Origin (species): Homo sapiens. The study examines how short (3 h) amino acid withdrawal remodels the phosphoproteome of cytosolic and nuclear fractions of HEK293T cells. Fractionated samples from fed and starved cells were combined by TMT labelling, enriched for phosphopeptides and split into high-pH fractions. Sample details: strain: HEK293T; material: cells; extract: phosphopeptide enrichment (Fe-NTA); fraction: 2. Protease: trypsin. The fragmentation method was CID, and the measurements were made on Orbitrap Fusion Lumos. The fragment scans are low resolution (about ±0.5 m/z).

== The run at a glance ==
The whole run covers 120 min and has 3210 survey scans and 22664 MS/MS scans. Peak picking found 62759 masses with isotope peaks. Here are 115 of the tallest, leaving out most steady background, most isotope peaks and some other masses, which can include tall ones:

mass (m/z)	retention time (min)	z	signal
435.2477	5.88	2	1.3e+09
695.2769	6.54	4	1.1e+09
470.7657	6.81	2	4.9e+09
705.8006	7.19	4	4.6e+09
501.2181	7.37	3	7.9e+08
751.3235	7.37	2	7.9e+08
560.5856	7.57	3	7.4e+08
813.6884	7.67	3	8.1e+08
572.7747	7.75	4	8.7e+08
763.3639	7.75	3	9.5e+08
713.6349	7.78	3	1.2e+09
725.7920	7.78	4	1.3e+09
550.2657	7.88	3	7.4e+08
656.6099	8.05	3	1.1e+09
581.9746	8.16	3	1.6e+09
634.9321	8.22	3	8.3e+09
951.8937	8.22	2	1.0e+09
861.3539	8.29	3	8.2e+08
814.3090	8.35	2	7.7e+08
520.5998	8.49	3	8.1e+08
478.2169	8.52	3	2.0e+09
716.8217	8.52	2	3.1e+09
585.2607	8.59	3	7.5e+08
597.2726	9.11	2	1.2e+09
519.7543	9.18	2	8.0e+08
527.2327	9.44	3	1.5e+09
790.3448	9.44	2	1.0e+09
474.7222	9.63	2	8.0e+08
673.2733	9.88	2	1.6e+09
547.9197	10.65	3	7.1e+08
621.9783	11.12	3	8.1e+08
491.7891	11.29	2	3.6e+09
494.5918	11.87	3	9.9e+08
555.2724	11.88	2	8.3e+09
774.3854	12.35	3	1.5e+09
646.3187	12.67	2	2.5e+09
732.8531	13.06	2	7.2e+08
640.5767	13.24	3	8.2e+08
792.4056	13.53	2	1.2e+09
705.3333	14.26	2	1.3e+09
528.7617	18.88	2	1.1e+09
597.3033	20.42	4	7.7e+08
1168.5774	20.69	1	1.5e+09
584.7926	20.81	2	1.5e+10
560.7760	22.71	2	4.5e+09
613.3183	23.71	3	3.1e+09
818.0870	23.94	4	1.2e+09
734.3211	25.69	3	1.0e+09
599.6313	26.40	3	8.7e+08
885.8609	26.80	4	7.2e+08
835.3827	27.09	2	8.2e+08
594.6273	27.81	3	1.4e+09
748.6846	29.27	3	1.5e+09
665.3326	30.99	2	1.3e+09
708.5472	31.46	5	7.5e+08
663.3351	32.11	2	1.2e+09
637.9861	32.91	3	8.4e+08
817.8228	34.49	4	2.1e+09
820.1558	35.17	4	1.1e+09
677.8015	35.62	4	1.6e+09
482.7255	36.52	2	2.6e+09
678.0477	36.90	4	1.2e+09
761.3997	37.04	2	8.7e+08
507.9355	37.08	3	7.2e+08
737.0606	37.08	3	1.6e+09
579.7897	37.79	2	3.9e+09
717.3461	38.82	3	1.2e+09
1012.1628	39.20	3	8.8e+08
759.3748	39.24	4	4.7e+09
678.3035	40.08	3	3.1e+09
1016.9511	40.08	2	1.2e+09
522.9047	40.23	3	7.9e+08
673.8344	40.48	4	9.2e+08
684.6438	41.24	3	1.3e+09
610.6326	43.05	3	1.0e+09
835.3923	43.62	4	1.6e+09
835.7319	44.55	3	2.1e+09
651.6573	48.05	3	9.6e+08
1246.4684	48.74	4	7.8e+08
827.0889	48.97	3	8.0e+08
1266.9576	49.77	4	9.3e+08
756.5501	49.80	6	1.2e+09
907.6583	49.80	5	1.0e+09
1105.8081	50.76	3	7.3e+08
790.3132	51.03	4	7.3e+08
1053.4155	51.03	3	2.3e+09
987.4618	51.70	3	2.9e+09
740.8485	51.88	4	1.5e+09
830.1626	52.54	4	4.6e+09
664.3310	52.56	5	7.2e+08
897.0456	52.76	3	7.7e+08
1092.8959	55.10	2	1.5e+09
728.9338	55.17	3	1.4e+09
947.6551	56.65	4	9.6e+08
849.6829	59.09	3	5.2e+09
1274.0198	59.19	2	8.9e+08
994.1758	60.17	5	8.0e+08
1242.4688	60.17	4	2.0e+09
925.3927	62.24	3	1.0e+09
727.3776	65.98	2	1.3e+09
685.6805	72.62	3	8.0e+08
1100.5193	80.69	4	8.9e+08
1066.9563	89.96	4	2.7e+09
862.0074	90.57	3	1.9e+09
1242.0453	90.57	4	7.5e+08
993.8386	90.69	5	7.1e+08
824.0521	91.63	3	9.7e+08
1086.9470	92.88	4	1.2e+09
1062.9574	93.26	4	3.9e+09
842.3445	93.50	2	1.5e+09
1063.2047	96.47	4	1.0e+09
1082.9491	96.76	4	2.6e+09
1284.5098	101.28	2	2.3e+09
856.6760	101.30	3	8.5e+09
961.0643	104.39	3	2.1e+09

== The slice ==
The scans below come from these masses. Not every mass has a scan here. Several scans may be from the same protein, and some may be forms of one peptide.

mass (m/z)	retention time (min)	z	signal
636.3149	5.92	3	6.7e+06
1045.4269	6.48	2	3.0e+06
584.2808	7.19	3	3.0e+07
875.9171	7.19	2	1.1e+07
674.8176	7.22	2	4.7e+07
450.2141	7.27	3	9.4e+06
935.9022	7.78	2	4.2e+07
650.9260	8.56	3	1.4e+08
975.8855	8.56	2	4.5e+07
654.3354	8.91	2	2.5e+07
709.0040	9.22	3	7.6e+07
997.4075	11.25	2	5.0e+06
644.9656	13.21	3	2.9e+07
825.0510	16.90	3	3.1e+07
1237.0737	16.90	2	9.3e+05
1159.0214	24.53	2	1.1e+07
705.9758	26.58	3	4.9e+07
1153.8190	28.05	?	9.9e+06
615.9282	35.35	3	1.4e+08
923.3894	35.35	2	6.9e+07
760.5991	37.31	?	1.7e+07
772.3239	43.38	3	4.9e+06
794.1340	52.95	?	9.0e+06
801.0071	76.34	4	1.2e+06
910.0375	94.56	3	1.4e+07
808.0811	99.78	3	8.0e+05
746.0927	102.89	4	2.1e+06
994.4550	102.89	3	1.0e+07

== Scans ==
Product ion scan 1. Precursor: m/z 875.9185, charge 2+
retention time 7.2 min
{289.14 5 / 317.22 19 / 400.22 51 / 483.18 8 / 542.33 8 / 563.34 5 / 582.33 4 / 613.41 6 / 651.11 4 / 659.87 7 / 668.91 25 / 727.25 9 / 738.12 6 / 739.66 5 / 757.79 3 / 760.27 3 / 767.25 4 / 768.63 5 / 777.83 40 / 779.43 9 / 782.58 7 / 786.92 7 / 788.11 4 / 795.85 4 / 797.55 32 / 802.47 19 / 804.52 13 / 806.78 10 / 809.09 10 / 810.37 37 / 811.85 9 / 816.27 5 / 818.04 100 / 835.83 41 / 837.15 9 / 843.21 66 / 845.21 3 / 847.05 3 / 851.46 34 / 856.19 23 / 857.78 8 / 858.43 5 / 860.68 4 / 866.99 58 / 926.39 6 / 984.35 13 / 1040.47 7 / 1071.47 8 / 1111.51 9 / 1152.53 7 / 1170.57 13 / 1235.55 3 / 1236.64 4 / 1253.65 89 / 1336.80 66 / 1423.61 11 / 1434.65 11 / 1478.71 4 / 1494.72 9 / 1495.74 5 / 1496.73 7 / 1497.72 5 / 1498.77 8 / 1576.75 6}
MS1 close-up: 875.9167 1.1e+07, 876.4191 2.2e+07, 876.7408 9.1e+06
Peak labels: 400.22 = y3 | 767.25 = y6 | 1434.65 = y12 | 317.22 = b1 | 542.33 = b3 | 613.41 = b4 | 727.25 = b5 | 984.35 = b7 | 1071.47 = b8 | 1170.57 = b9 | 1576.75 = b12 | 483.18 = y4-H3PO4 | 563.34 = y4-H2O | 582.33 = y5-H3PO4 | 797.55 = y7-H3PO4 | 926.39 = y8-H3PO4 | 1040.47 = y9-H3PO4 | 1111.51 = y10-H3PO4 | 668.91 = y12-H3PO4^2 | 1152.53 = b9-H2O | 1253.65 = b10-H3PO4 | 1478.71 = b12-H3PO4 | 289.14 = a1 | 866.99 = p-H2O^2
First choice: (+229.16)-SPQANEQSVT(+79.97)PQR (prob. 0.99)
From: Serine/arginine repetitive matrix protein 2 (SRRM2, Q9UQ35)

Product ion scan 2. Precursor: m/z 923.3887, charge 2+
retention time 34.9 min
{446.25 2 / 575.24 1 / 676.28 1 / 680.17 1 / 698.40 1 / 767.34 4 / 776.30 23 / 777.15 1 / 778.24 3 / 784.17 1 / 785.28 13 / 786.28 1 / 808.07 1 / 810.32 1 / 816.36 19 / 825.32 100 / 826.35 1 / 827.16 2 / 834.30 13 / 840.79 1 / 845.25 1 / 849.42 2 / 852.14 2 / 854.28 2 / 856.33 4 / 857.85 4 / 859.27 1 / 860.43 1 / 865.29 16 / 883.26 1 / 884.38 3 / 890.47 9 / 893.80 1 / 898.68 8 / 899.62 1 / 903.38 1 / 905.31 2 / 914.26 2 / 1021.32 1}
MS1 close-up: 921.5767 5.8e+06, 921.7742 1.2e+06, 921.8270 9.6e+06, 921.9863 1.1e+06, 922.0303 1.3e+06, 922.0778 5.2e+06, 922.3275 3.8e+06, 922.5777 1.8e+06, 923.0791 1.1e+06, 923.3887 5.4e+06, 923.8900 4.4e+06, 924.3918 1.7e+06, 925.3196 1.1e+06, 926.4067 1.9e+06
Peak labels: 446.25 = y4 | 854.28 = y8-H2O | 914.26 = p-H2O^2
First choice: (+229.16)-SRS(+79.97)S(+79.97)S(+79.97)PVTELASR (prob. 0.10); else (+229.16)-S(+79.97)RSSS(+79.97)PVT(+79.97)ELASR (prob. 0.10); else (+229.16)-S(+79.97)RSS(+79.97)S(+79.97)PVTELASR (prob. 0.10); else (+229.16)-SRSS(+79.97)S(+79.97)PVT(+79.97)ELASR (prob. 0.10); else another sequence or form (prob. 0.60)
The doubt is over which residue is modified.
From: Serine/arginine repetitive matrix protein 2 (SRRM2, Q9UQ35), if the peptide is right

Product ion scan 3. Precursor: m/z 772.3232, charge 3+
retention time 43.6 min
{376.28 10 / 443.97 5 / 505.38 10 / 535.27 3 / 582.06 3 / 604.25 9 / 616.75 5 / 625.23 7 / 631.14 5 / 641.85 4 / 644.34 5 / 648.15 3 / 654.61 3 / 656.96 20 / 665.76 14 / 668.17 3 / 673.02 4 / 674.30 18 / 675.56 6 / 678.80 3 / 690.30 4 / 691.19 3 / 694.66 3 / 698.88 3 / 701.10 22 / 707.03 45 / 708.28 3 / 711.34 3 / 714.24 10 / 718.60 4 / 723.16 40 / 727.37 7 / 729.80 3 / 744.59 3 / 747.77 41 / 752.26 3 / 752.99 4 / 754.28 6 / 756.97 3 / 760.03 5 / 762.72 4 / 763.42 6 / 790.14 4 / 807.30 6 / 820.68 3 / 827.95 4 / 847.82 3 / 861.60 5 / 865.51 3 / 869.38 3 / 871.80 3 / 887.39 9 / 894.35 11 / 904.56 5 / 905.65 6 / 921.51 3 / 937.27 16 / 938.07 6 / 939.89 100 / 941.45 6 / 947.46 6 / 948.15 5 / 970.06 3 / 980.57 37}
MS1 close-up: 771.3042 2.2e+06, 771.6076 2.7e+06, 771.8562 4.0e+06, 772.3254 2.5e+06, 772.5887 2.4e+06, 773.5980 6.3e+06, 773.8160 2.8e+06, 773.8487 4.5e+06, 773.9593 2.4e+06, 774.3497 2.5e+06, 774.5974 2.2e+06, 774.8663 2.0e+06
Peak labels: 376.28 = y1 | 505.38 = y2 | 604.25 = y3 | 675.56 = y4 | 887.39 = y6 | 665.76 = b10-H3PO4^2 | 714.24 = b11-H3PO4^2 | 807.30 = b13-H3PO4^2
First choice: (+229.16)-SSGHS(+79.97)SS(+79.97)ELS(+79.97)PDAVEK(+229.16) (prob. 0.20); else (+229.16)-SSGHSS(+79.97)S(+79.97)ELS(+79.97)PDAVEK(+229.16) (prob. 0.15); else (+229.16)-SS(+79.97)GHSSS(+79.97)ELS(+79.97)PDAVEK(+229.16) (prob. 0.15); else (+229.16)-S(+79.97)SGHSSS(+79.97)ELS(+79.97)PDAVEK(+229.16) (prob. 0.10); else another sequence or form (prob. 0.40)
The doubt is over which residue is modified.
From: Serine/arginine repetitive matrix protein 2 (SRRM2, Q9UQ35), if the peptide is right

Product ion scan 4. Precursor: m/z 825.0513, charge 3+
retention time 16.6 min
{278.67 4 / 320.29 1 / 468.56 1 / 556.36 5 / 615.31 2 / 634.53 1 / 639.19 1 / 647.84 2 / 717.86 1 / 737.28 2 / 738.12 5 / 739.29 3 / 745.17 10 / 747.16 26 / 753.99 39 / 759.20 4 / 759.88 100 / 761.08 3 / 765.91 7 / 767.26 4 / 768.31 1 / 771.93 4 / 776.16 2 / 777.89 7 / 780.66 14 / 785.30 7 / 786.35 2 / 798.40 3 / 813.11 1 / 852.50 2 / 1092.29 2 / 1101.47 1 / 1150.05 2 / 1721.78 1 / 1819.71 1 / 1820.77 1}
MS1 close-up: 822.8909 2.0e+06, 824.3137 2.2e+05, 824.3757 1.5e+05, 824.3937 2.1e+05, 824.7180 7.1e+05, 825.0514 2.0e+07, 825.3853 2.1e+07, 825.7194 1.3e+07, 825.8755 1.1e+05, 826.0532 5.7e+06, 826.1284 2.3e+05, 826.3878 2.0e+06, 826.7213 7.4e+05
Peak labels: 556.36 = y4 | 278.67 = y4^2 | 737.28 = y5 | 615.31 = b4 | 1150.05 = b18^2 | 785.30 = b6-H3PO4 | 1819.71 = b15-H3PO4 | 747.16 = y12^2 or y13-H3PO4^2 | 786.35 = b6-H3PO4 iso1 | 1820.77 = b15-H3PO4 iso1
First choice: (+229.16)-QGSITS(+79.97)PQANEQSVT(+79.97)PQRR (prob. 0.70); else (+229.16)-QGSIT(+79.97)SPQANEQSVT(+79.97)PQRR (prob. 0.15); else (+229.16)-QGS(+79.97)ITSPQANEQSVT(+79.97)PQRR (prob. 0.05)
The doubt is over which residue is modified.
From: Serine/arginine repetitive matrix protein 2 (SRRM2, Q9UQ35)

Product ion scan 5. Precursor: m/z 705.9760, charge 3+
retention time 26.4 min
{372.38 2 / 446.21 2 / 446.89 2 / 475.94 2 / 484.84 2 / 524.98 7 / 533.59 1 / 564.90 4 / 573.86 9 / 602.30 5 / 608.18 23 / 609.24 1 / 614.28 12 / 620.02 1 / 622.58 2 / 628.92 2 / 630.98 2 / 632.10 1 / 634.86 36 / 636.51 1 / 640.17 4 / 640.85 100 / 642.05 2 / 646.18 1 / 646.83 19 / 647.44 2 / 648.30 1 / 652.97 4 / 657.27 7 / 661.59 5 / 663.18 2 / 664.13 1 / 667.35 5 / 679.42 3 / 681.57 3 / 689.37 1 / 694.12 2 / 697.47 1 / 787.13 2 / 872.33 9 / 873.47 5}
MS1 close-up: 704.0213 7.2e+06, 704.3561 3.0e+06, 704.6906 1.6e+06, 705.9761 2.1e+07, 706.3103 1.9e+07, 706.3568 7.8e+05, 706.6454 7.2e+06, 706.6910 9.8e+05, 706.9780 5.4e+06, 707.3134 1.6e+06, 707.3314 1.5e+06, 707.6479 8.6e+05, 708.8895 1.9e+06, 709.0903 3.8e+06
Peak labels: 872.33 = y8 | 667.35 = b4 | 573.86 = b8-H3PO4^2 | 873.47 = y8 iso1
First choice: (+229.16)-GGRS(+79.97)RS(+79.97)SS(+79.97)PVTELASR (prob. 0.15); else (+229.16)-GGRSRS(+79.97)S(+79.97)S(+79.97)PVTELASR (prob. 0.10); else (+229.16)-GGRS(+79.97)RSS(+79.97)S(+79.97)PVTELASR (prob. 0.05); else another sequence or form (prob. 0.70)
The doubt is over which residue is modified.
From: Serine/arginine repetitive matrix protein 2 (SRRM2, Q9UQ35), if the peptide is right

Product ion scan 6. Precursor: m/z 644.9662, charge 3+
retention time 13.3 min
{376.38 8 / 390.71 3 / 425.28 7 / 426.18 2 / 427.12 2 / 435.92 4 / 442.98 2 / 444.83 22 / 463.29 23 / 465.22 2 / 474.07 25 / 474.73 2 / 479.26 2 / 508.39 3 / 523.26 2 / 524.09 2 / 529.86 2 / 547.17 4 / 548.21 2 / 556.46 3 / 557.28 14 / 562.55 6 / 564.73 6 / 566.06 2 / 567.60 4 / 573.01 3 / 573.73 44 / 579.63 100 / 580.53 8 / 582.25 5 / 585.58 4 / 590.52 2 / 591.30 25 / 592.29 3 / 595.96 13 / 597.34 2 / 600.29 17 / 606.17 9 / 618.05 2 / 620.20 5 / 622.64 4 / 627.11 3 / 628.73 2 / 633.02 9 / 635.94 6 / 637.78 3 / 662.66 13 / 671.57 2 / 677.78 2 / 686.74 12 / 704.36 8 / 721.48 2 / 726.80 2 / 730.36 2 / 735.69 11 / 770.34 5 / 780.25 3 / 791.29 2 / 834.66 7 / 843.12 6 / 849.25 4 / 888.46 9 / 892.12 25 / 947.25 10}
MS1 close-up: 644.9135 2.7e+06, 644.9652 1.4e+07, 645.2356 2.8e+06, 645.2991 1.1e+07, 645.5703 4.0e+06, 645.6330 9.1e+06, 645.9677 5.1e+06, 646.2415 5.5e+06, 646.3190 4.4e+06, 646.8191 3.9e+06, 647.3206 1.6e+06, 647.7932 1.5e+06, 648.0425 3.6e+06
Peak labels: 463.29 = y2 | 591.30 = y3 | 704.36 = y4 | 888.46 = y6 | 444.83 = y6^2 | 582.25 = b3 | 735.69 = b10^2 | 479.26 = y7-H3PO4^2 | 390.71 = b5-H3PO4^2 | 947.25 = b6-H3PO4 | 474.07 = b6-H3PO4^2 | 606.17 = b8-H2O^2 | 622.64 = b9-H3PO4^2 | 662.66 = b9-H2O^2 | 686.74 = b10-H3PO4^2 | 592.29 = y3 iso1
First choice: (+229.16)-QSHS(+79.97)ES(+79.97)PSLQSK(+229.16) (prob. 0.55); else (+229.16)-QS(+79.97)HSES(+79.97)PSLQSK(+229.16) (prob. 0.45)
The doubt is over which residue is modified.
From: Serine/arginine repetitive matrix protein 2 (SRRM2, Q9UQ35)

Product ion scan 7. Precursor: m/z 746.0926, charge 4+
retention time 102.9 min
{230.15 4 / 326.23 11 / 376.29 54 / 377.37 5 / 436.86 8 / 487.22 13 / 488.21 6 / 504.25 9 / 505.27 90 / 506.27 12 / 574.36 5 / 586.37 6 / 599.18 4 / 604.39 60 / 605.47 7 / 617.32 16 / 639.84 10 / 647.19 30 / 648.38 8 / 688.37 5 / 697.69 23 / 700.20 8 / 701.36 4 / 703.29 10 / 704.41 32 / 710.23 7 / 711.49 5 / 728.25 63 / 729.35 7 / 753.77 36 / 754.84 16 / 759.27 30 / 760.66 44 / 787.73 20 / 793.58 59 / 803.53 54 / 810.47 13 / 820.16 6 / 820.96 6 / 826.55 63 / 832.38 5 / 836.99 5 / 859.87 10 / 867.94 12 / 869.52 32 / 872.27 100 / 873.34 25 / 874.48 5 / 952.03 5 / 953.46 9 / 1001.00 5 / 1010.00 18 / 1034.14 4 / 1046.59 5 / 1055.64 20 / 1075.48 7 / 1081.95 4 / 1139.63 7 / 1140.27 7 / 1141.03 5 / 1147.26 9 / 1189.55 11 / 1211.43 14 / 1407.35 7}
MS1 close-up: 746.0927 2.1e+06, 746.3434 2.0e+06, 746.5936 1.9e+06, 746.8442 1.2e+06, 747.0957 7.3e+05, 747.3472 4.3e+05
Peak labels: 376.29 = y1 | 505.27 = y2 | 604.39 = y3 | 703.29 = y4 | 832.38 = y5 | 1055.64 = y15^2 | 1147.26 = y17^2 | 487.22 = b2 | 688.37 = b4 | 759.27 = b5 | 872.27 = b6 | 953.46 = b14^2 | 1010.00 = b15^2 | 1075.48 = b16^2 | 1189.55 = b18^2 | 586.37 = y3-H2O | 1046.59 = y15-H2O^2 | 1139.63 = b9-H3PO4 | 1001.00 = b15-H2O^2 | 377.37 = y1 iso1 | 506.27 = y2 iso1 | 605.47 = y3 iso1 | 873.34 = b6 iso1
First choice: (+229.16)-EQNSALPTS(+79.97)S(+79.97)QDEELMEVVEK(+229.16) (prob. 0.55); else (+229.16)-EQNSALPT(+79.97)SS(+79.97)QDEELMEVVEK(+229.16) (prob. 0.25); else (+229.16)-EQNSALPT(+79.97)S(+79.97)SQDEELMEVVEK(+229.16) (prob. 0.15)
The doubt is over which residue is modified.
From: Serine/arginine repetitive matrix protein 2 (SRRM2, Q9UQ35)

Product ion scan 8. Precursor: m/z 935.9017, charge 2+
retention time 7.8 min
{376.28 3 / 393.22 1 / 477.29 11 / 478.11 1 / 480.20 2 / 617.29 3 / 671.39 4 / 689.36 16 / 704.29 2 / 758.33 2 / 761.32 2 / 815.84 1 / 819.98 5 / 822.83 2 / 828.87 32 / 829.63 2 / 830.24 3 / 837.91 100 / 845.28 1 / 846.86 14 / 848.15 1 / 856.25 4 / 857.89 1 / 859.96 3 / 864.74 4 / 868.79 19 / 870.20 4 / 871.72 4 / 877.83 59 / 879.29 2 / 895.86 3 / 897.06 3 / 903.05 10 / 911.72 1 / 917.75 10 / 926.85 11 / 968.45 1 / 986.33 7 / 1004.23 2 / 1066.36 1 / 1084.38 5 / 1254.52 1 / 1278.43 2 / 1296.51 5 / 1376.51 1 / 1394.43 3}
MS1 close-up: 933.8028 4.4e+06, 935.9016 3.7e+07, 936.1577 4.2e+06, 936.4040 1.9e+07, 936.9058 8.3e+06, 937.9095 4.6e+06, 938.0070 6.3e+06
Peak labels: 376.28 = y1 | 477.29 = y2 | 689.36 = y4 | 856.25 = y5 | 393.22 = b1 | 480.20 = b2 | 617.29 = b3 | 704.29 = b4 | 761.32 = b5 | 1394.43 = b10 | 671.39 = y4-H2O | 758.33 = y5-H3PO4 | 830.24 = b6-H3PO4 | 1084.38 = b8-H3PO4 | 1296.51 = b10-H3PO4 | 926.85 = p-H2O^2 | 478.11 = y2 iso1
First choice: (+229.16)-YSHSGS(+79.97)SS(+79.97)PDTK(+229.16) (prob. 0.50); else (+229.16)-YSHSGSS(+79.97)S(+79.97)PDTK(+229.16) (prob. 0.45)
The doubt is over which residue is modified.
From: Serine/arginine repetitive matrix protein 2 (SRRM2, Q9UQ35)

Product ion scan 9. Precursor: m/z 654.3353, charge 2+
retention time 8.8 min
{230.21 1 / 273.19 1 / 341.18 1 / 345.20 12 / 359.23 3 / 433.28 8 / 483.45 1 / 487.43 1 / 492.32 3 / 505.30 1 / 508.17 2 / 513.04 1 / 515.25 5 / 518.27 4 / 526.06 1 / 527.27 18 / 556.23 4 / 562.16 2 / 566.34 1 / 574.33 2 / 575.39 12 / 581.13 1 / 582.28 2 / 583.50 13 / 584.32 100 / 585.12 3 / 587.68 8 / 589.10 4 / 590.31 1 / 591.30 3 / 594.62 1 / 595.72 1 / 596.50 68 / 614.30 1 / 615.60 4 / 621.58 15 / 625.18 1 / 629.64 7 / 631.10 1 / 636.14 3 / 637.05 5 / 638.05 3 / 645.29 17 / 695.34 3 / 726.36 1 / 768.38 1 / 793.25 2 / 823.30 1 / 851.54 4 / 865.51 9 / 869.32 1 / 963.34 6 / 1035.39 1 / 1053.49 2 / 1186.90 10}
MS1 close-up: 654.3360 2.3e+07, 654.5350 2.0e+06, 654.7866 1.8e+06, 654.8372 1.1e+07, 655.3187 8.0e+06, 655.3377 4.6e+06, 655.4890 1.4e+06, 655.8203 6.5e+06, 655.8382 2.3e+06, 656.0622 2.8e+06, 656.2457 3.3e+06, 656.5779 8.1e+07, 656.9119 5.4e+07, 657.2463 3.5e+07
Peak labels: 359.23 = y3 | 963.34 = y8 | 345.20 = b1 | 515.25 = b3 | 695.34 = y6-H3PO4 | 865.51 = y8-H3PO4 | 433.28 = y8-H3PO4^2 | 851.54 = b6-H3PO4 | 518.27 = b8-H3PO4^2 | 584.32 = a4 | 645.29 = p-H2O^2
First choice: (+229.16)-DGLPRT(+79.97)PSR (prob. 0.55); else (+229.16)-DGLPRTPS(+79.97)R (prob. 0.35)
The doubt is over which residue is modified.
From: Serine/arginine repetitive matrix protein 2 (SRRM2, Q9UQ35)

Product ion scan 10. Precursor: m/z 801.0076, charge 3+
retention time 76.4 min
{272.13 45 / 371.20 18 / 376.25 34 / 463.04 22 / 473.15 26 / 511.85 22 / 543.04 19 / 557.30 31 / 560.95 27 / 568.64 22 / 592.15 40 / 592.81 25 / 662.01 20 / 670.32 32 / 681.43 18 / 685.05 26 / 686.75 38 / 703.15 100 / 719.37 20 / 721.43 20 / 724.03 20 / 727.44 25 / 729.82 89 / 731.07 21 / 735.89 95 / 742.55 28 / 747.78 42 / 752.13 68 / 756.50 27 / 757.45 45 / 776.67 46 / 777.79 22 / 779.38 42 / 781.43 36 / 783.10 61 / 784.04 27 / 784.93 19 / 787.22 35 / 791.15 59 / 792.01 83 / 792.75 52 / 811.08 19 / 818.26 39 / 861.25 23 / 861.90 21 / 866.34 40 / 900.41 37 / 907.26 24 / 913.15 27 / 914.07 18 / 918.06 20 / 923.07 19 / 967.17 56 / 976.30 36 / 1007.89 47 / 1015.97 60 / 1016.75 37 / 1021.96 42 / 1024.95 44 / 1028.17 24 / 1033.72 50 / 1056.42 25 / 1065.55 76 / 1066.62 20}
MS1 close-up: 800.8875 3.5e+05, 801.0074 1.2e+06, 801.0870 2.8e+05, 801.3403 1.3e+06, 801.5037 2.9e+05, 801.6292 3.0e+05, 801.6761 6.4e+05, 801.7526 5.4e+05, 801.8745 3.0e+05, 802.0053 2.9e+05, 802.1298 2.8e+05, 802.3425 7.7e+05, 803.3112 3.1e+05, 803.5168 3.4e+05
Peak labels: 272.13 = y2 | 371.20 = y3 | 557.30 = y5 | 670.32 = y6 | 560.95 = y10^2 | 685.05 = b10^2 | 923.07 = b14^2 | 1015.97 = b16^2 | 1065.55 = b17^2 | 511.85 = y10-H3PO4^2 | 719.37 = b11-H3PO4^2 | 1056.42 = b17-H2O^2 | 866.34 = y8 or b13^2
First choice: (+229.16)-AGM(+15.99)S(+79.97)SNQS(+79.97)ISS(+79.97)PVLDAVPR (prob. 0.30); else (+229.16)-AGM(+15.99)S(+79.97)S(+79.97)NQSISS(+79.97)PVLDAVPR (prob. 0.25); else (+229.16)-AGM(+15.99)SS(+79.97)NQS(+79.97)ISS(+79.97)PVLDAVPR (prob. 0.15); else (+229.16)-AGM(+15.99)SSNQS(+79.97)IS(+79.97)S(+79.97)PVLDAVPR (prob. 0.10); else another sequence or form (prob. 0.20)
The doubt is over which residue is modified.
From: Serine/arginine repetitive matrix protein 2 (SRRM2, Q9UQ35), if the peptide is right

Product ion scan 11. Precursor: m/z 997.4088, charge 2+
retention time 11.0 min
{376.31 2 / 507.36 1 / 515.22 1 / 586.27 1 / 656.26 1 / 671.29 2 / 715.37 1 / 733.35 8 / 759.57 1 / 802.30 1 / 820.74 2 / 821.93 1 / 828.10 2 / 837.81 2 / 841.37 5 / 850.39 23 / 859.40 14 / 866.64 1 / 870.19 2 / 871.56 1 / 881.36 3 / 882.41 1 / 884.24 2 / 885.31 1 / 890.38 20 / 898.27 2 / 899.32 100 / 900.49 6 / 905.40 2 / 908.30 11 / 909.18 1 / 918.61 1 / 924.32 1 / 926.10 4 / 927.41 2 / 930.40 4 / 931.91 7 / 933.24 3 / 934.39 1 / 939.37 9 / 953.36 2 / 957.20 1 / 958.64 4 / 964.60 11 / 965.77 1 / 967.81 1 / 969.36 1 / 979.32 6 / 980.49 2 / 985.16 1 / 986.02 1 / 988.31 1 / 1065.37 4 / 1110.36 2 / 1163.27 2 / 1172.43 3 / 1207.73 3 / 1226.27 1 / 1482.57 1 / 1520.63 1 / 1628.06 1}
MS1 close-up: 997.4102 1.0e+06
Peak labels: 376.31 = y1 | 733.35 = y4 | 969.36 = y6-H3PO4 | 1207.73 = y8-H2O | 1520.63 = b11-H3PO4 | 899.32 = a6
First choice: (+229.16)-ERSS(+79.97)SAS(+79.97)S(+79.97)PEMK(+229.16) (prob. 0.30); else (+229.16)-ERS(+79.97)SSAS(+79.97)S(+79.97)PEMK(+229.16) (prob. 0.25); else (+229.16)-ERSSS(+79.97)AS(+79.97)S(+79.97)PEMK(+229.16) (prob. 0.25); else another sequence or form (prob. 0.20)
The doubt is over which residue is modified.
From: Serine/arginine repetitive matrix protein 2 (SRRM2, Q9UQ35)

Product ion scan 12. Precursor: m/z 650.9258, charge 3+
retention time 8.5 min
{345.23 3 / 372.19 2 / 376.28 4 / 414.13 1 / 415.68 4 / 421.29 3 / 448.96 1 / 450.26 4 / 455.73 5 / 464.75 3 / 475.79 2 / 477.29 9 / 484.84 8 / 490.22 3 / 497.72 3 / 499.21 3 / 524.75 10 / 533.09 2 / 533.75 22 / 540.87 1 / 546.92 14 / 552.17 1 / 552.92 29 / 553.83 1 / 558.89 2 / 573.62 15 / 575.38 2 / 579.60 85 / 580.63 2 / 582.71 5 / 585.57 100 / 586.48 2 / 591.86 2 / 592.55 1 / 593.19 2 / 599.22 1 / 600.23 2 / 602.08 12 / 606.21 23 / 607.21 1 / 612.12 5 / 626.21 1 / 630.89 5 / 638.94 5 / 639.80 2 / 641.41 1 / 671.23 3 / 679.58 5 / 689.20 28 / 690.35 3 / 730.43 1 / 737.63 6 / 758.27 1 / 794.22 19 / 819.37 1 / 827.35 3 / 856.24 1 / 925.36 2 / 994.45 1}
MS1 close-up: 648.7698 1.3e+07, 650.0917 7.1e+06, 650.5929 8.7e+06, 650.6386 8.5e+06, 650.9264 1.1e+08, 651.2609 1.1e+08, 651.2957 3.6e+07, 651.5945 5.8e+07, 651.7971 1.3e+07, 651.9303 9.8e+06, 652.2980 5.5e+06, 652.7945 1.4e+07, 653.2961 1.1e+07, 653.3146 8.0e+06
Peak labels: 376.28 = y1 | 477.29 = y2 | 345.23 = y4^2 | 464.75 = b6^2 | 737.63 = b10^2 | 546.92 = y7-H2O^2 | 372.19 = b5-H3PO4^2 | 415.68 = b6-H3PO4^2 | 499.21 = b7-H3PO4^2 | 582.71 = b8-H3PO4^2 | 689.20 = y4 or b10-H3PO4^2
First choice: (+229.16)-YSHS(+79.97)GSS(+79.97)S(+79.97)PDTK(+229.16) (prob. 0.40); else (+229.16)-YS(+79.97)HSGSS(+79.97)S(+79.97)PDTK(+229.16) (prob. 0.30); else (+229.16)-YSHS(+79.97)GS(+79.97)SS(+79.97)PDTK(+229.16) (prob. 0.10); else (+229.16)-YS(+79.97)HSGS(+79.97)SS(+79.97)PDTK(+229.16) (prob. 0.05)
The doubt is over which residue is modified.
From: Serine/arginine repetitive matrix protein 2 (SRRM2, Q9UQ35)

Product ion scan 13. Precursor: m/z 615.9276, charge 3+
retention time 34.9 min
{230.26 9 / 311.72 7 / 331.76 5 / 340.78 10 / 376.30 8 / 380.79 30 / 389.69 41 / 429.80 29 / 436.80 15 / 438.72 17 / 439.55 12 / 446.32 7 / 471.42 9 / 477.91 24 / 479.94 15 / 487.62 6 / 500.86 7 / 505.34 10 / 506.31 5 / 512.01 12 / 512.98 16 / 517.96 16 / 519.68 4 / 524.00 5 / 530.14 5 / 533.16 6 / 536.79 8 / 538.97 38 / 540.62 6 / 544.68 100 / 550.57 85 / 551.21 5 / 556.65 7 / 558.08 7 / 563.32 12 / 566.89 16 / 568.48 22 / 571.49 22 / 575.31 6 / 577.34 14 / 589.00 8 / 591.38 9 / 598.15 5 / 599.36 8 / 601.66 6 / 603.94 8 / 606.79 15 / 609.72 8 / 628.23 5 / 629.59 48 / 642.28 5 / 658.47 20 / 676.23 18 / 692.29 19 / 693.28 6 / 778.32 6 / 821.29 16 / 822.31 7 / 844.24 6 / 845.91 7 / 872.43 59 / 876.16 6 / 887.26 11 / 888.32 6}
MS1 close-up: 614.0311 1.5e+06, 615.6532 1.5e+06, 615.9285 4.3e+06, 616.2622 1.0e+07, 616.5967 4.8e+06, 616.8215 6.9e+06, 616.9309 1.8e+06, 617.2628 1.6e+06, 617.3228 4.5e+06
Peak labels: 446.32 = y4 | 575.31 = y5 | 872.43 = y8 | 436.80 = y8^2 | 471.42 = y9-H3PO4^2 | 311.72 = b3-H3PO4^2 | 438.72 = b5-H3PO4^2 | 676.23 = y6 or y12-H3PO4^2
First choice: (+229.16)-S(+79.97)RS(+79.97)SS(+79.97)PVTELASR (prob. 0.65); else (+229.16)-S(+79.97)RSS(+79.97)S(+79.97)PVTELASR (prob. 0.15); else (+229.16)-SRS(+79.97)S(+79.97)S(+79.97)PVTELASR (prob. 0.15); else (+229.16)-S(+79.97)RS(+79.97)S(+79.97)SPVTELASR (prob. 0.05)
The doubt is over which residue is modified.
From: Serine/arginine repetitive matrix protein 2 (SRRM2, Q9UQ35)

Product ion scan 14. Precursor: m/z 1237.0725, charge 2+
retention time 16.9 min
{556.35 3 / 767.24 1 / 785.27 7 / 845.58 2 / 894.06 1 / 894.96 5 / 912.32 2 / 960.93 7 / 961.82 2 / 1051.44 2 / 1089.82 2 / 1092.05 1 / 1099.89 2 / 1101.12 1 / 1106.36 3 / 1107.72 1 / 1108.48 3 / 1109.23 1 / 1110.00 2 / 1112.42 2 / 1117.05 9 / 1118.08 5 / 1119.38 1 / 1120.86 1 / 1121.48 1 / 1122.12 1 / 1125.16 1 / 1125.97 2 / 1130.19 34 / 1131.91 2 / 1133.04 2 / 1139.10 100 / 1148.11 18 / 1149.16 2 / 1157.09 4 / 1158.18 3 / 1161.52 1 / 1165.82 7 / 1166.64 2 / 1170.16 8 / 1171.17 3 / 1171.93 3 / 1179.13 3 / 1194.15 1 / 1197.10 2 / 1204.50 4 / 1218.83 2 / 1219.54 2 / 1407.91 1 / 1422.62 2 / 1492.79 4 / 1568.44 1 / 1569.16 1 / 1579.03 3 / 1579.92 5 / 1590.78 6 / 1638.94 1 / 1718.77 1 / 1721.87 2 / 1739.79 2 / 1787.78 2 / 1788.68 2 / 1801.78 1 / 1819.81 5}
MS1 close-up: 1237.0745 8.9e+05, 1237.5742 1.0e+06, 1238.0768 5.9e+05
Peak labels: 556.35 = y4 | 1051.44 = y8 | 1590.78 = y13 | 1108.48 = b8 | 1492.79 = y13-H3PO4 | 785.27 = b6-H3PO4 | 1638.94 = b14-H3PO4 | 1819.81 = b15-H3PO4
First choice: (+229.16)-QGSITS(+79.97)PQANEQSVT(+79.97)PQRR (prob. 0.45); else (+229.16)-QGS(+79.97)ITSPQANEQSVT(+79.97)PQRR (prob. 0.15); else (+229.16)-QGSITS(+79.97)PQANEQS(+79.97)VTPQRR (prob. 0.15); else (+229.16)-QGSIT(+79.97)SPQANEQSVT(+79.97)PQRR (prob. 0.05); else another sequence or form (prob. 0.20)
The doubt is over which residue is modified.
From: Serine/arginine repetitive matrix protein 2 (SRRM2, Q9UQ35), if the peptide is right

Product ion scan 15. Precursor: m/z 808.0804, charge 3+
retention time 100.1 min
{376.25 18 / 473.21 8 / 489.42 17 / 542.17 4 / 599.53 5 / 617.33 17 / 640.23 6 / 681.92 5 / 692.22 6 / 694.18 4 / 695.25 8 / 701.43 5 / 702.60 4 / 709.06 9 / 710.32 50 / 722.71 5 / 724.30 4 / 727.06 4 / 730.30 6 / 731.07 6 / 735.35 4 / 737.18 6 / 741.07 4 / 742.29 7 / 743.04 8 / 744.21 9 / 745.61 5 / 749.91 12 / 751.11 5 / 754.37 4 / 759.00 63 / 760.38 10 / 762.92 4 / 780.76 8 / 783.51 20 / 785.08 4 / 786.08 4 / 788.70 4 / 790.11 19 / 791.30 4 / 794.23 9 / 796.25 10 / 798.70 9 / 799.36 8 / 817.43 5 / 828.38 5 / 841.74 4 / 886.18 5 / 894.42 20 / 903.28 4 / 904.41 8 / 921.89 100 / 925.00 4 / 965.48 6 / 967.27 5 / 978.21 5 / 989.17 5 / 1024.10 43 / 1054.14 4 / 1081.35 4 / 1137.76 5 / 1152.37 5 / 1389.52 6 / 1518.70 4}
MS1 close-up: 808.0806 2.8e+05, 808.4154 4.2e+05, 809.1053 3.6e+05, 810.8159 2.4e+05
Peak labels: 376.25 = y1 | 489.42 = y2 | 617.33 = y3 | 817.43 = y5 | 904.41 = y6 | 965.48 = b7 | 681.92 = b10^2 | 710.32 = b11^2 | 1518.70 = b12 | 1024.10 = b17^2 | 754.37 = b13-H3PO4^2 | 894.42 = b15-H2O^2 | 794.23 = y12^2 or b13-H2O^2
First choice: (+229.16)-SST(+79.97)PPGESYFGVSSLQLK(+229.16) (prob. 0.40); else (+229.16)-SSTPPGES(+79.97)YFGVSSLQLK(+229.16) (prob. 0.25); else (+229.16)-SS(+79.97)TPPGESYFGVSSLQLK(+229.16) (prob. 0.15); else another sequence or form (prob. 0.20)
The doubt is over which residue is modified.
From: Serine/arginine repetitive matrix protein 2 (SRRM2, Q9UQ35), if the peptide is right

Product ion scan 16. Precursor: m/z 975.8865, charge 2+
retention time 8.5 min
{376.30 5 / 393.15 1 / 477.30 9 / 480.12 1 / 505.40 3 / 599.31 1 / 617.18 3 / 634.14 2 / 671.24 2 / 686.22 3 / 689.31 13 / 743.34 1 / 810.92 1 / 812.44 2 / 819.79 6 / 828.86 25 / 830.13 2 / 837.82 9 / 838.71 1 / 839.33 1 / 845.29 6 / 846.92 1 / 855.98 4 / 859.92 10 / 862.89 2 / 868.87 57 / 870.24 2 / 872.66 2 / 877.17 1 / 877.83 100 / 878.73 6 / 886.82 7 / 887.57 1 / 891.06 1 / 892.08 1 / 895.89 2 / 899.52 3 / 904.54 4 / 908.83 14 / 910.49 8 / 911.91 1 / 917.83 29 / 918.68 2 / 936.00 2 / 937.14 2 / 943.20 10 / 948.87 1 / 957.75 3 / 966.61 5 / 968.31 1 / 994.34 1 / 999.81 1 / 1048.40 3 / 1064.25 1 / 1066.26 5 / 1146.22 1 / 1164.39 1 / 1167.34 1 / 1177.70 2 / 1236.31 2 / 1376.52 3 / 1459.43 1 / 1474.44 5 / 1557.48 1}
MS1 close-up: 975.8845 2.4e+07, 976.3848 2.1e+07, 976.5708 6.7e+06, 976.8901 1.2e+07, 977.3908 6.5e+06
Peak labels: 376.30 = y1 | 477.30 = y2 | 689.31 = y4 | 943.20 = y6 | 617.18 = b3 | 1474.44 = b10 | 845.29 = y6-H3PO4 | 1236.31 = y9-H3PO4 | 686.22 = b4-H3PO4 | 743.34 = b5-H3PO4 | 910.49 = b6-H3PO4 | 1164.39 = b8-H3PO4 | 1376.52 = b10-H3PO4
First choice: (+229.16)-YSHS(+79.97)GS(+79.97)SS(+79.97)PDTK(+229.16) (prob. 0.85); else (+229.16)-YSHS(+79.97)GSS(+79.97)S(+79.97)PDTK(+229.16) (prob. 0.05)
The doubt is over which residue is modified.
From: Serine/arginine repetitive matrix protein 2 (SRRM2, Q9UQ35)

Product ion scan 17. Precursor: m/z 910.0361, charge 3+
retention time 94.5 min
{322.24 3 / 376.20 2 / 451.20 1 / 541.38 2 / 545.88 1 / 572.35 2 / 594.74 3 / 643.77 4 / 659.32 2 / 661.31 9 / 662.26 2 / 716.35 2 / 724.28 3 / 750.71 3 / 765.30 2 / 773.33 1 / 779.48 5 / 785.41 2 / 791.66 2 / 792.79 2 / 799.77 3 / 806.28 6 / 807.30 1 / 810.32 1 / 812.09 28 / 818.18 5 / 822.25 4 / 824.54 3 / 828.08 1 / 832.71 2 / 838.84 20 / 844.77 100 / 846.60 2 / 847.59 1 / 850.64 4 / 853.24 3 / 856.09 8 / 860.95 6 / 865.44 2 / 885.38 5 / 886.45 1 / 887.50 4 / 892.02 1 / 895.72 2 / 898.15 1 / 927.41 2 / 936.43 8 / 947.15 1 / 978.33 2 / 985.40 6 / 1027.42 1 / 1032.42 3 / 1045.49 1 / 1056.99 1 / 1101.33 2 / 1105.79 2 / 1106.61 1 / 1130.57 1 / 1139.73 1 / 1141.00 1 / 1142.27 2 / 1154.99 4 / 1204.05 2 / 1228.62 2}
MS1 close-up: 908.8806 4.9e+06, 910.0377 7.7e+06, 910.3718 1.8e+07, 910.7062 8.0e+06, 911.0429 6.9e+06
Peak labels: 322.24 = y2 | 661.31 = y5 | 885.38 = y7 | 643.77 = b8^2 | 765.30 = b10^2 | 750.71 = y12-H3PO4^2 | 541.38 = b3-H3PO4 | 822.25 = b5-H3PO4 | 594.74 = b8-H3PO4^2 | 716.35 = b10-H3PO4^2 | 985.40 = b14-H3PO4^2 | 1154.99 = b17-H3PO4^2 | 1228.62 = b18-H3PO4^2 | 856.09 = y14-H3PO4^2 or y13^2 | 662.26 = y5 iso1 | 886.45 = y7 iso1
First choice: (+229.16)-ELS(+79.97)NS(+79.97)PLRENS(+79.97)FGS(+79.97)PLEFR (prob. 0.95)
From: Serine/arginine repetitive matrix protein 2 (SRRM2, Q9UQ35)

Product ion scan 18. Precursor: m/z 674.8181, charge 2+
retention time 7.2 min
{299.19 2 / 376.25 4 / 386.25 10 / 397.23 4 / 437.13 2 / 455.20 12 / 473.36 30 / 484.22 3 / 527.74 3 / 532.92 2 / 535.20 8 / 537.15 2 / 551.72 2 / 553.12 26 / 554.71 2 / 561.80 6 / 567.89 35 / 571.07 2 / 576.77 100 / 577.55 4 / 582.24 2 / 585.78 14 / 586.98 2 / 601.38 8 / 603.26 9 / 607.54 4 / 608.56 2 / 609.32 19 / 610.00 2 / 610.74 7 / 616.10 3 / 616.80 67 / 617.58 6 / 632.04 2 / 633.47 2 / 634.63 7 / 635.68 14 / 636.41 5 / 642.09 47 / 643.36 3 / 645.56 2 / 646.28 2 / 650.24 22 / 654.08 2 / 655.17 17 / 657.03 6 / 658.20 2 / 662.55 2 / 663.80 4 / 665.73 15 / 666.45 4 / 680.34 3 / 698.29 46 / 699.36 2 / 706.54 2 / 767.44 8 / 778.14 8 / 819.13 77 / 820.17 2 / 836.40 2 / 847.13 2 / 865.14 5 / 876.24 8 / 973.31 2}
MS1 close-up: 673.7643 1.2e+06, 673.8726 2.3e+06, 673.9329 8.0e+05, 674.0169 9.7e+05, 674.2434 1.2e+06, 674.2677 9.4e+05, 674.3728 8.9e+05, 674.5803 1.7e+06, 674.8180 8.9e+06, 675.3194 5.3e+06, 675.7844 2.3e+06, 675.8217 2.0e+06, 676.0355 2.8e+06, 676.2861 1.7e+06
Peak labels: 376.25 = y1 | 473.36 = y2 | 601.38 = y3 | 698.29 = y4 | 397.23 = b1 | 484.22 = b2 | 876.24 = b5 | 973.31 = b6 | 455.20 = y2-H2O | 767.44 = y5-H3PO4 | 386.25 = b2-H3PO4 | 553.12 = b3-H3PO4 | 650.24 = b4-H3PO4 | 778.14 = b5-H3PO4 | 665.73 = p-H2O^2 | 699.36 = y4 iso1
First choice: (+229.16)-S(+79.97)SS(+79.97)PQPK(+229.16) (prob. 0.85); else (+229.16)-SS(+79.97)S(+79.97)PQPK(+229.16) (prob. 0.10)
The doubt is over which residue is modified.
From: Serine/arginine repetitive matrix protein 2 (SRRM2, Q9UQ35) (or a close relative)

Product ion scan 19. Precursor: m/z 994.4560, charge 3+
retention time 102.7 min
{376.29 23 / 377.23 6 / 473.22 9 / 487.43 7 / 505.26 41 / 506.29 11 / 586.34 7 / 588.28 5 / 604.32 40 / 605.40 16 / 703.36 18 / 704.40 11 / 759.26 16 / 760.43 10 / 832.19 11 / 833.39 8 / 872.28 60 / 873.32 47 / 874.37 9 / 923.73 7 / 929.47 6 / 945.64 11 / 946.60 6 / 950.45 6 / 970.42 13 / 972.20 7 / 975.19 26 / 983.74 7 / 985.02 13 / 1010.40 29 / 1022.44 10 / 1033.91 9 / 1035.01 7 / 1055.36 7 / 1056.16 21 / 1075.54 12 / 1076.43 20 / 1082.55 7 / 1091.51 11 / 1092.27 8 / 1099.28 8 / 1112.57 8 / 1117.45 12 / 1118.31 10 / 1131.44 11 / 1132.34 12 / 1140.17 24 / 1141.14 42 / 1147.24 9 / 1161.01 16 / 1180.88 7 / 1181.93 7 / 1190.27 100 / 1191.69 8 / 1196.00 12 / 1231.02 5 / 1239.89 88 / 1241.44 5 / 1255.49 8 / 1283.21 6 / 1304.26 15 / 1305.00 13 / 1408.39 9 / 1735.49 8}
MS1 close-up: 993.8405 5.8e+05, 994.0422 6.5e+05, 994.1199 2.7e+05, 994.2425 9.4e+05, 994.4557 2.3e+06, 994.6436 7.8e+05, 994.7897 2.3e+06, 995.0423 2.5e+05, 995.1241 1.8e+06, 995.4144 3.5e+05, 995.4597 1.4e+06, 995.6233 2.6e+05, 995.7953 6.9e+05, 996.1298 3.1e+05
Peak labels: 376.29 = y1 | 505.26 = y2 | 604.32 = y3 | 703.36 = y4 | 1076.43 = y7 | 1055.36 = y15^2 | 1147.24 = y17^2 | 759.26 = b5 | 1010.40 = b15^2 | 1075.54 = b16^2 | 1140.17 = b17^2 | 586.34 = y3-H2O | 1181.93 = y18-H2O^2 | 377.23 = y1 iso1 | 506.29 = y2 iso1 | 605.40 = y3 iso1 | 760.43 = b5 iso1
First choice: (+229.16)-EQNSALPTS(+79.97)S(+79.97)QDEELMEVVEK(+229.16) (prob. 0.50); else (+229.16)-EQNSALPT(+79.97)SS(+79.97)QDEELMEVVEK(+229.16) (prob. 0.25); else (+229.16)-EQNSALPT(+79.97)S(+79.97)SQDEELMEVVEK(+229.16) (prob. 0.25)
The doubt is over which residue is modified.
From: Serine/arginine repetitive matrix protein 2 (SRRM2, Q9UQ35)

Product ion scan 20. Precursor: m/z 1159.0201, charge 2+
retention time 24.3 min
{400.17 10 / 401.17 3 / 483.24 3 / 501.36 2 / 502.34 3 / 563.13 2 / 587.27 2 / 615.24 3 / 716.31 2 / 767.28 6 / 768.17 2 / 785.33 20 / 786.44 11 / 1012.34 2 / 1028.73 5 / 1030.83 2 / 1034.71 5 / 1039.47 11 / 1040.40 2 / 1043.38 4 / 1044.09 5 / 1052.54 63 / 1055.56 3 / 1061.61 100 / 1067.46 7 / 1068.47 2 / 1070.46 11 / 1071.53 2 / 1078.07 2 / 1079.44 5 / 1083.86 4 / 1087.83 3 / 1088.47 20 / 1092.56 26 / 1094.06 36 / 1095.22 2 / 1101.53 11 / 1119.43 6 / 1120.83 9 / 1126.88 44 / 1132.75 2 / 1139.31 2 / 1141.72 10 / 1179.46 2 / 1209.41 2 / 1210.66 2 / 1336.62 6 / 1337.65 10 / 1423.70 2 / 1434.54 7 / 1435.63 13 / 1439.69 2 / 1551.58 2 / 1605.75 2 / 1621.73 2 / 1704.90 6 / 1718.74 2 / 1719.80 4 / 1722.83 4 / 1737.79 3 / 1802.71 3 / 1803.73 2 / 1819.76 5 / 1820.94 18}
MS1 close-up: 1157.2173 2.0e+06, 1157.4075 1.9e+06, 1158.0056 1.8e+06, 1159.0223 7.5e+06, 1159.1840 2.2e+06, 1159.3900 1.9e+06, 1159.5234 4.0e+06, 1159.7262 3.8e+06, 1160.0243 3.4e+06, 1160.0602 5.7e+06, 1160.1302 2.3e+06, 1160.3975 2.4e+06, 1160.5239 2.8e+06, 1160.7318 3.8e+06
Relative to scan 1, the neutral mass is about 566.20 Da heavier. The peaks in common include that scan's y3, y6 and y12. Shifted by that mass: that scan's b4 to 1179.46 (b9 here).
Peak labels: 400.17 = y3 | 767.28 = y6 | 1337.65 = y11 | 1434.54 = y12 | 502.34 = b3 | 615.24 = b4 | 716.31 = b5 | 1179.46 = b9 | 483.24 = y4-H3PO4 | 1336.62 = y12-H3PO4 | 785.33 = b6-H3PO4 | 1718.74 = b14-H2O | 1719.80 = b14-NH3 | 1819.76 = b15-H3PO4 | 401.17 = y3 iso1 | 768.17 = y6 iso1 | 786.44 = b6-H3PO4 iso1
First choice: (+229.16)-QGSITS(+79.97)PQANEQSVT(+79.97)PQR (prob. 0.70); else (+229.16)-QGSITS(+79.97)PQANEQS(+79.97)VTPQR (prob. 0.10); else (+229.16)-QGSIT(+79.97)SPQANEQSVT(+79.97)PQR (prob. 0.05)
The doubt is over which residue is modified.
From: Serine/arginine repetitive matrix protein 2 (SRRM2, Q9UQ35)

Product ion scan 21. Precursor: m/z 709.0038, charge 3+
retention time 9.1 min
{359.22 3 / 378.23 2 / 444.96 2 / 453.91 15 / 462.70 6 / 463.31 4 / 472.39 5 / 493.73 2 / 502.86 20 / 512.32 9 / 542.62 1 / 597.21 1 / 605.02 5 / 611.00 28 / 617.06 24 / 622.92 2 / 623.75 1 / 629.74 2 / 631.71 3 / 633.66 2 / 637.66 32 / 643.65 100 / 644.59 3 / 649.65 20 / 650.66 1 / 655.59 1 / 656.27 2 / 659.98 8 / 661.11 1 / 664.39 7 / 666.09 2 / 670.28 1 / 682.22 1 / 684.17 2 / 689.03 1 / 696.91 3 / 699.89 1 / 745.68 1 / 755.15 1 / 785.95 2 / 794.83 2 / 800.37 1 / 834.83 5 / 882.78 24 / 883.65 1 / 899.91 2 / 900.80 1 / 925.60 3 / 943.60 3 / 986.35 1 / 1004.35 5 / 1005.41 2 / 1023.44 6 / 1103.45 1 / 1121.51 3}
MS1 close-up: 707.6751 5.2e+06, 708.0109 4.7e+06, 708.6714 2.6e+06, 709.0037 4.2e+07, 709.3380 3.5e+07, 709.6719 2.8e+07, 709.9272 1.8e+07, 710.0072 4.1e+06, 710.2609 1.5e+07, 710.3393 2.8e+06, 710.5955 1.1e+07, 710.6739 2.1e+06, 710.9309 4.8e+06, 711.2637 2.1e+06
Peak labels: 359.22 = y3 | 1004.35 = y8 | 502.86 = y8^2 | 1121.51 = b5 | 493.73 = y8-H2O^2 | 1023.44 = b5-H3PO4 | 512.32 = b5-H3PO4^2 | 834.83 = b10-H3PO4^2 | 453.91 = y8-H3PO4^2 or y7^2 | 649.65 = b7-H2O^2 or b7-NH3^2 | 1005.41 = y8 iso1
First choice: (+229.16)-VK(+229.16)S(+79.97)ST(+79.97)PPRQS(+79.97)PSR (prob. 0.35); else (+229.16)-VK(+229.16)S(+79.97)S(+79.97)TPPRQS(+79.97)PSR (prob. 0.05); else (+229.16)-VK(+229.16)SS(+79.97)T(+79.97)PPRQS(+79.97)PSR (prob. 0.05); else another sequence or form (prob. 0.55)
The doubt is over which residue is modified.
From: Serine/arginine repetitive matrix protein 2 (SRRM2, Q9UQ35), if the peptide is right

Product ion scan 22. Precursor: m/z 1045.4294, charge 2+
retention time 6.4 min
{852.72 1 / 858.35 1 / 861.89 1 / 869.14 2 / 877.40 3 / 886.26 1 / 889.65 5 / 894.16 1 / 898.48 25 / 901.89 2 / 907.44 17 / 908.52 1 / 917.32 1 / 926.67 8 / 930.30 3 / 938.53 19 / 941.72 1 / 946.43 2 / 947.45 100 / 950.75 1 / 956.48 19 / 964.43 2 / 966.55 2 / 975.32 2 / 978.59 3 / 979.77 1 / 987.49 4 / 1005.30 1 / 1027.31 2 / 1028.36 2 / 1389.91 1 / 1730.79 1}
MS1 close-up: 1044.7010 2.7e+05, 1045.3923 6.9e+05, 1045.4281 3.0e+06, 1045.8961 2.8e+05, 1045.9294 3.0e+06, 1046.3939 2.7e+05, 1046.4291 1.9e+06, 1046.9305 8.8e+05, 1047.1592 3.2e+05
Peak labels: 930.30 = y8-H3PO4 | 877.40 = b5-H2O | 964.43 = b6-H3PO4 | 1730.79 = b12-H3PO4
First choice: (+229.16)-RS(+79.97)RSVS(+79.97)PC(+57.02)S(+79.97)NVESR (prob. 0.10); else (+229.16)-RS(+79.97)RS(+79.97)VSPC(+57.02)S(+79.97)NVESR (prob. 0.10); else (+229.16)-RS(+79.97)RS(+79.97)VSPC(+57.02)SNVES(+79.97)R (prob. 0.10); else (+229.16)-RS(+79.97)RSVS(+79.97)PC(+57.02)SNVES(+79.97)R (prob. 0.10); else another sequence or form (prob. 0.60)
The doubt is over which residue is modified.
From: Serine/arginine repetitive matrix protein 2 (SRRM2, Q9UQ35), if the peptide is right

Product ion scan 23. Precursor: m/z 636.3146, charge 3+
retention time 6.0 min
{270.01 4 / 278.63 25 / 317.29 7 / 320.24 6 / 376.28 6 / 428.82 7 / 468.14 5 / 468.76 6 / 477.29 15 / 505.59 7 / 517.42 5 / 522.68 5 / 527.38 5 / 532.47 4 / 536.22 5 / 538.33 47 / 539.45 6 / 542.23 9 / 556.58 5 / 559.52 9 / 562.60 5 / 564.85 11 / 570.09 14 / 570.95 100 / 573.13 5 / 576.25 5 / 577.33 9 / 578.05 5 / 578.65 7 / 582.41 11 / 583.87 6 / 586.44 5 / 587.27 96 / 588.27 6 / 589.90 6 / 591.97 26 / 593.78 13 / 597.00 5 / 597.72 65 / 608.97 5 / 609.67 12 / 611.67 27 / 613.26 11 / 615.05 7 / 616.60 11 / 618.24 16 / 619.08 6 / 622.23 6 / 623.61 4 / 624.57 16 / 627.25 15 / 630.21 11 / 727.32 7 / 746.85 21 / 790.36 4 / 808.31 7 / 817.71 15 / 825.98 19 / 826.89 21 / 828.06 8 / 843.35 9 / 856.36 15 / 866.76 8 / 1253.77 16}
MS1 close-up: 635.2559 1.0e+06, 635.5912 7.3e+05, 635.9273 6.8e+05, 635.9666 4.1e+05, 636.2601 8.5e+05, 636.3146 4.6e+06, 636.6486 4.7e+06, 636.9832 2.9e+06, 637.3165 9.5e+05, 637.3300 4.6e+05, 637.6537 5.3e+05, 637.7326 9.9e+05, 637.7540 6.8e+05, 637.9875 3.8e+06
Compared with scan 1, the neutral mass is about 156.10 Da heavier. Shared peaks include scan 1's b1, b3, b4 and b5.
Peak labels: 278.63 = y4^2 | 317.29 = b1 | 542.23 = b3 | 613.26 = b4 | 727.32 = b5 | 856.36 = b6 | 536.22 = b8^2 | 866.76 = b13^2 | 538.33 = y4-H2O | 320.24 = y5-H3PO4^2 | 477.29 = y8-H3PO4^2 | 746.85 = y13-H3PO4^2 | 527.38 = b8-H2O^2 | 1253.77 = b10-H3PO4 | 627.25 = b10-H3PO4^2 | 539.45 = y4-H2O iso1
First choice: (+229.16)-SPQANEQSVT(+79.97)PQRR (prob. 0.70); else (+229.16)-SPQANEQS(+79.97)VTPQRR (prob. 0.30)
The doubt is over which residue is modified.
From: Serine/arginine repetitive matrix protein 2 (SRRM2, Q9UQ35)

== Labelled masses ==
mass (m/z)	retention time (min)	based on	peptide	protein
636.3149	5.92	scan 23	(+229.16)-SPQANEQSVT(+79.97)PQRR (site uncertain)	SRRM2
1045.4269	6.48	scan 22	(+229.16)-RS(+79.97)RSVS(+79.97)PC(+57.02)S(+79.97)NVESR (only a guess)	SRRM2, if the peptide is right
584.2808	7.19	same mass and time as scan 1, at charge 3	(+229.16)-SPQANEQSVT(+79.97)PQR	SRRM2
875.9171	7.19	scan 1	(+229.16)-SPQANEQSVT(+79.97)PQR	SRRM2
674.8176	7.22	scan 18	(+229.16)-S(+79.97)SS(+79.97)PQPK(+229.16) (site uncertain)	SRRM2 (or a close relative)
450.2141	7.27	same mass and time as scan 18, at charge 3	(+229.16)-S(+79.97)SS(+79.97)PQPK(+229.16) (site uncertain)	SRRM2 (or a close relative)
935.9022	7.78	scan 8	(+229.16)-YSHSGS(+79.97)SS(+79.97)PDTK(+229.16) (site uncertain)	SRRM2
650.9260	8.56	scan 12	(+229.16)-YSHS(+79.97)GSS(+79.97)S(+79.97)PDTK(+229.16) (site uncertain)	SRRM2
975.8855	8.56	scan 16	(+229.16)-YSHS(+79.97)GS(+79.97)SS(+79.97)PDTK(+229.16) (site uncertain)	SRRM2
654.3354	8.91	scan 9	(+229.16)-DGLPRT(+79.97)PSR (site uncertain)	SRRM2
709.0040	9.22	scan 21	(+229.16)-VK(+229.16)S(+79.97)ST(+79.97)PPRQS(+79.97)PSR (only a guess)	SRRM2, if the peptide is right
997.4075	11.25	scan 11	(+229.16)-ERSS(+79.97)SAS(+79.97)S(+79.97)PEMK(+229.16) (site uncertain)	SRRM2
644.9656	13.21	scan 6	(+229.16)-QSHS(+79.97)ES(+79.97)PSLQSK(+229.16) (site uncertain)	SRRM2
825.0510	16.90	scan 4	(+229.16)-QGSITS(+79.97)PQANEQSVT(+79.97)PQRR (site uncertain)	SRRM2
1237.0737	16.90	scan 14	(+229.16)-QGSITS(+79.97)PQANEQSVT(+79.97)PQRR (only a guess)	SRRM2, if the peptide is right
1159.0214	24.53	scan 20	(+229.16)-QGSITS(+79.97)PQANEQSVT(+79.97)PQR (site uncertain)	SRRM2
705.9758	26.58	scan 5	(+229.16)-GGRS(+79.97)RS(+79.97)SS(+79.97)PVTELASR (only a guess)	SRRM2, if the peptide is right
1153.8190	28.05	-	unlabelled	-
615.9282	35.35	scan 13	(+229.16)-S(+79.97)RS(+79.97)SS(+79.97)PVTELASR (site uncertain)	SRRM2
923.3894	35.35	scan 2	(+229.16)-SRS(+79.97)S(+79.97)S(+79.97)PVTELASR (only a guess)	SRRM2, if the peptide is right
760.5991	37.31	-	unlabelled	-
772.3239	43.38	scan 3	(+229.16)-SSGHS(+79.97)SS(+79.97)ELS(+79.97)PDAVEK(+229.16) (only a guess)	SRRM2, if the peptide is right
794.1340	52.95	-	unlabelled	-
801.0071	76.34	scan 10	(+229.16)-AGM(+15.99)S(+79.97)SNQS(+79.97)ISS(+79.97)PVLDAVPR (only a guess)	SRRM2, if the peptide is right
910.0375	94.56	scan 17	(+229.16)-ELS(+79.97)NS(+79.97)PLRENS(+79.97)FGS(+79.97)PLEFR	SRRM2
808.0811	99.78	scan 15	(+229.16)-SST(+79.97)PPGESYFGVSSLQLK(+229.16) (only a guess)	SRRM2, if the peptide is right
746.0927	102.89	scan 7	(+229.16)-EQNSALPTS(+79.97)S(+79.97)QDEELMEVVEK(+229.16) (site uncertain)	SRRM2
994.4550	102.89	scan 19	(+229.16)-EQNSALPTS(+79.97)S(+79.97)QDEELMEVVEK(+229.16) (site uncertain)	SRRM2

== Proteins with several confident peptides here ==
- Scans 1, 4, 6, 7, 8, 9, 11, 12, 13, 16, 17, 18, 19, 20 and 23: 12 peptides of Serine/arginine repetitive matrix protein 2 (SRRM2, Q9UQ35). These scans cover residues 852-870, 912-918, 967-978, 1078-1089, 1099-1111, 1224-1244, 1316-1334 and 1417-1437 of its 2752 residues. 1 of the peptides could also come from a close relative. Scans 2, 3, 5, 10, 14, 15, 21 and 22 may belong here too.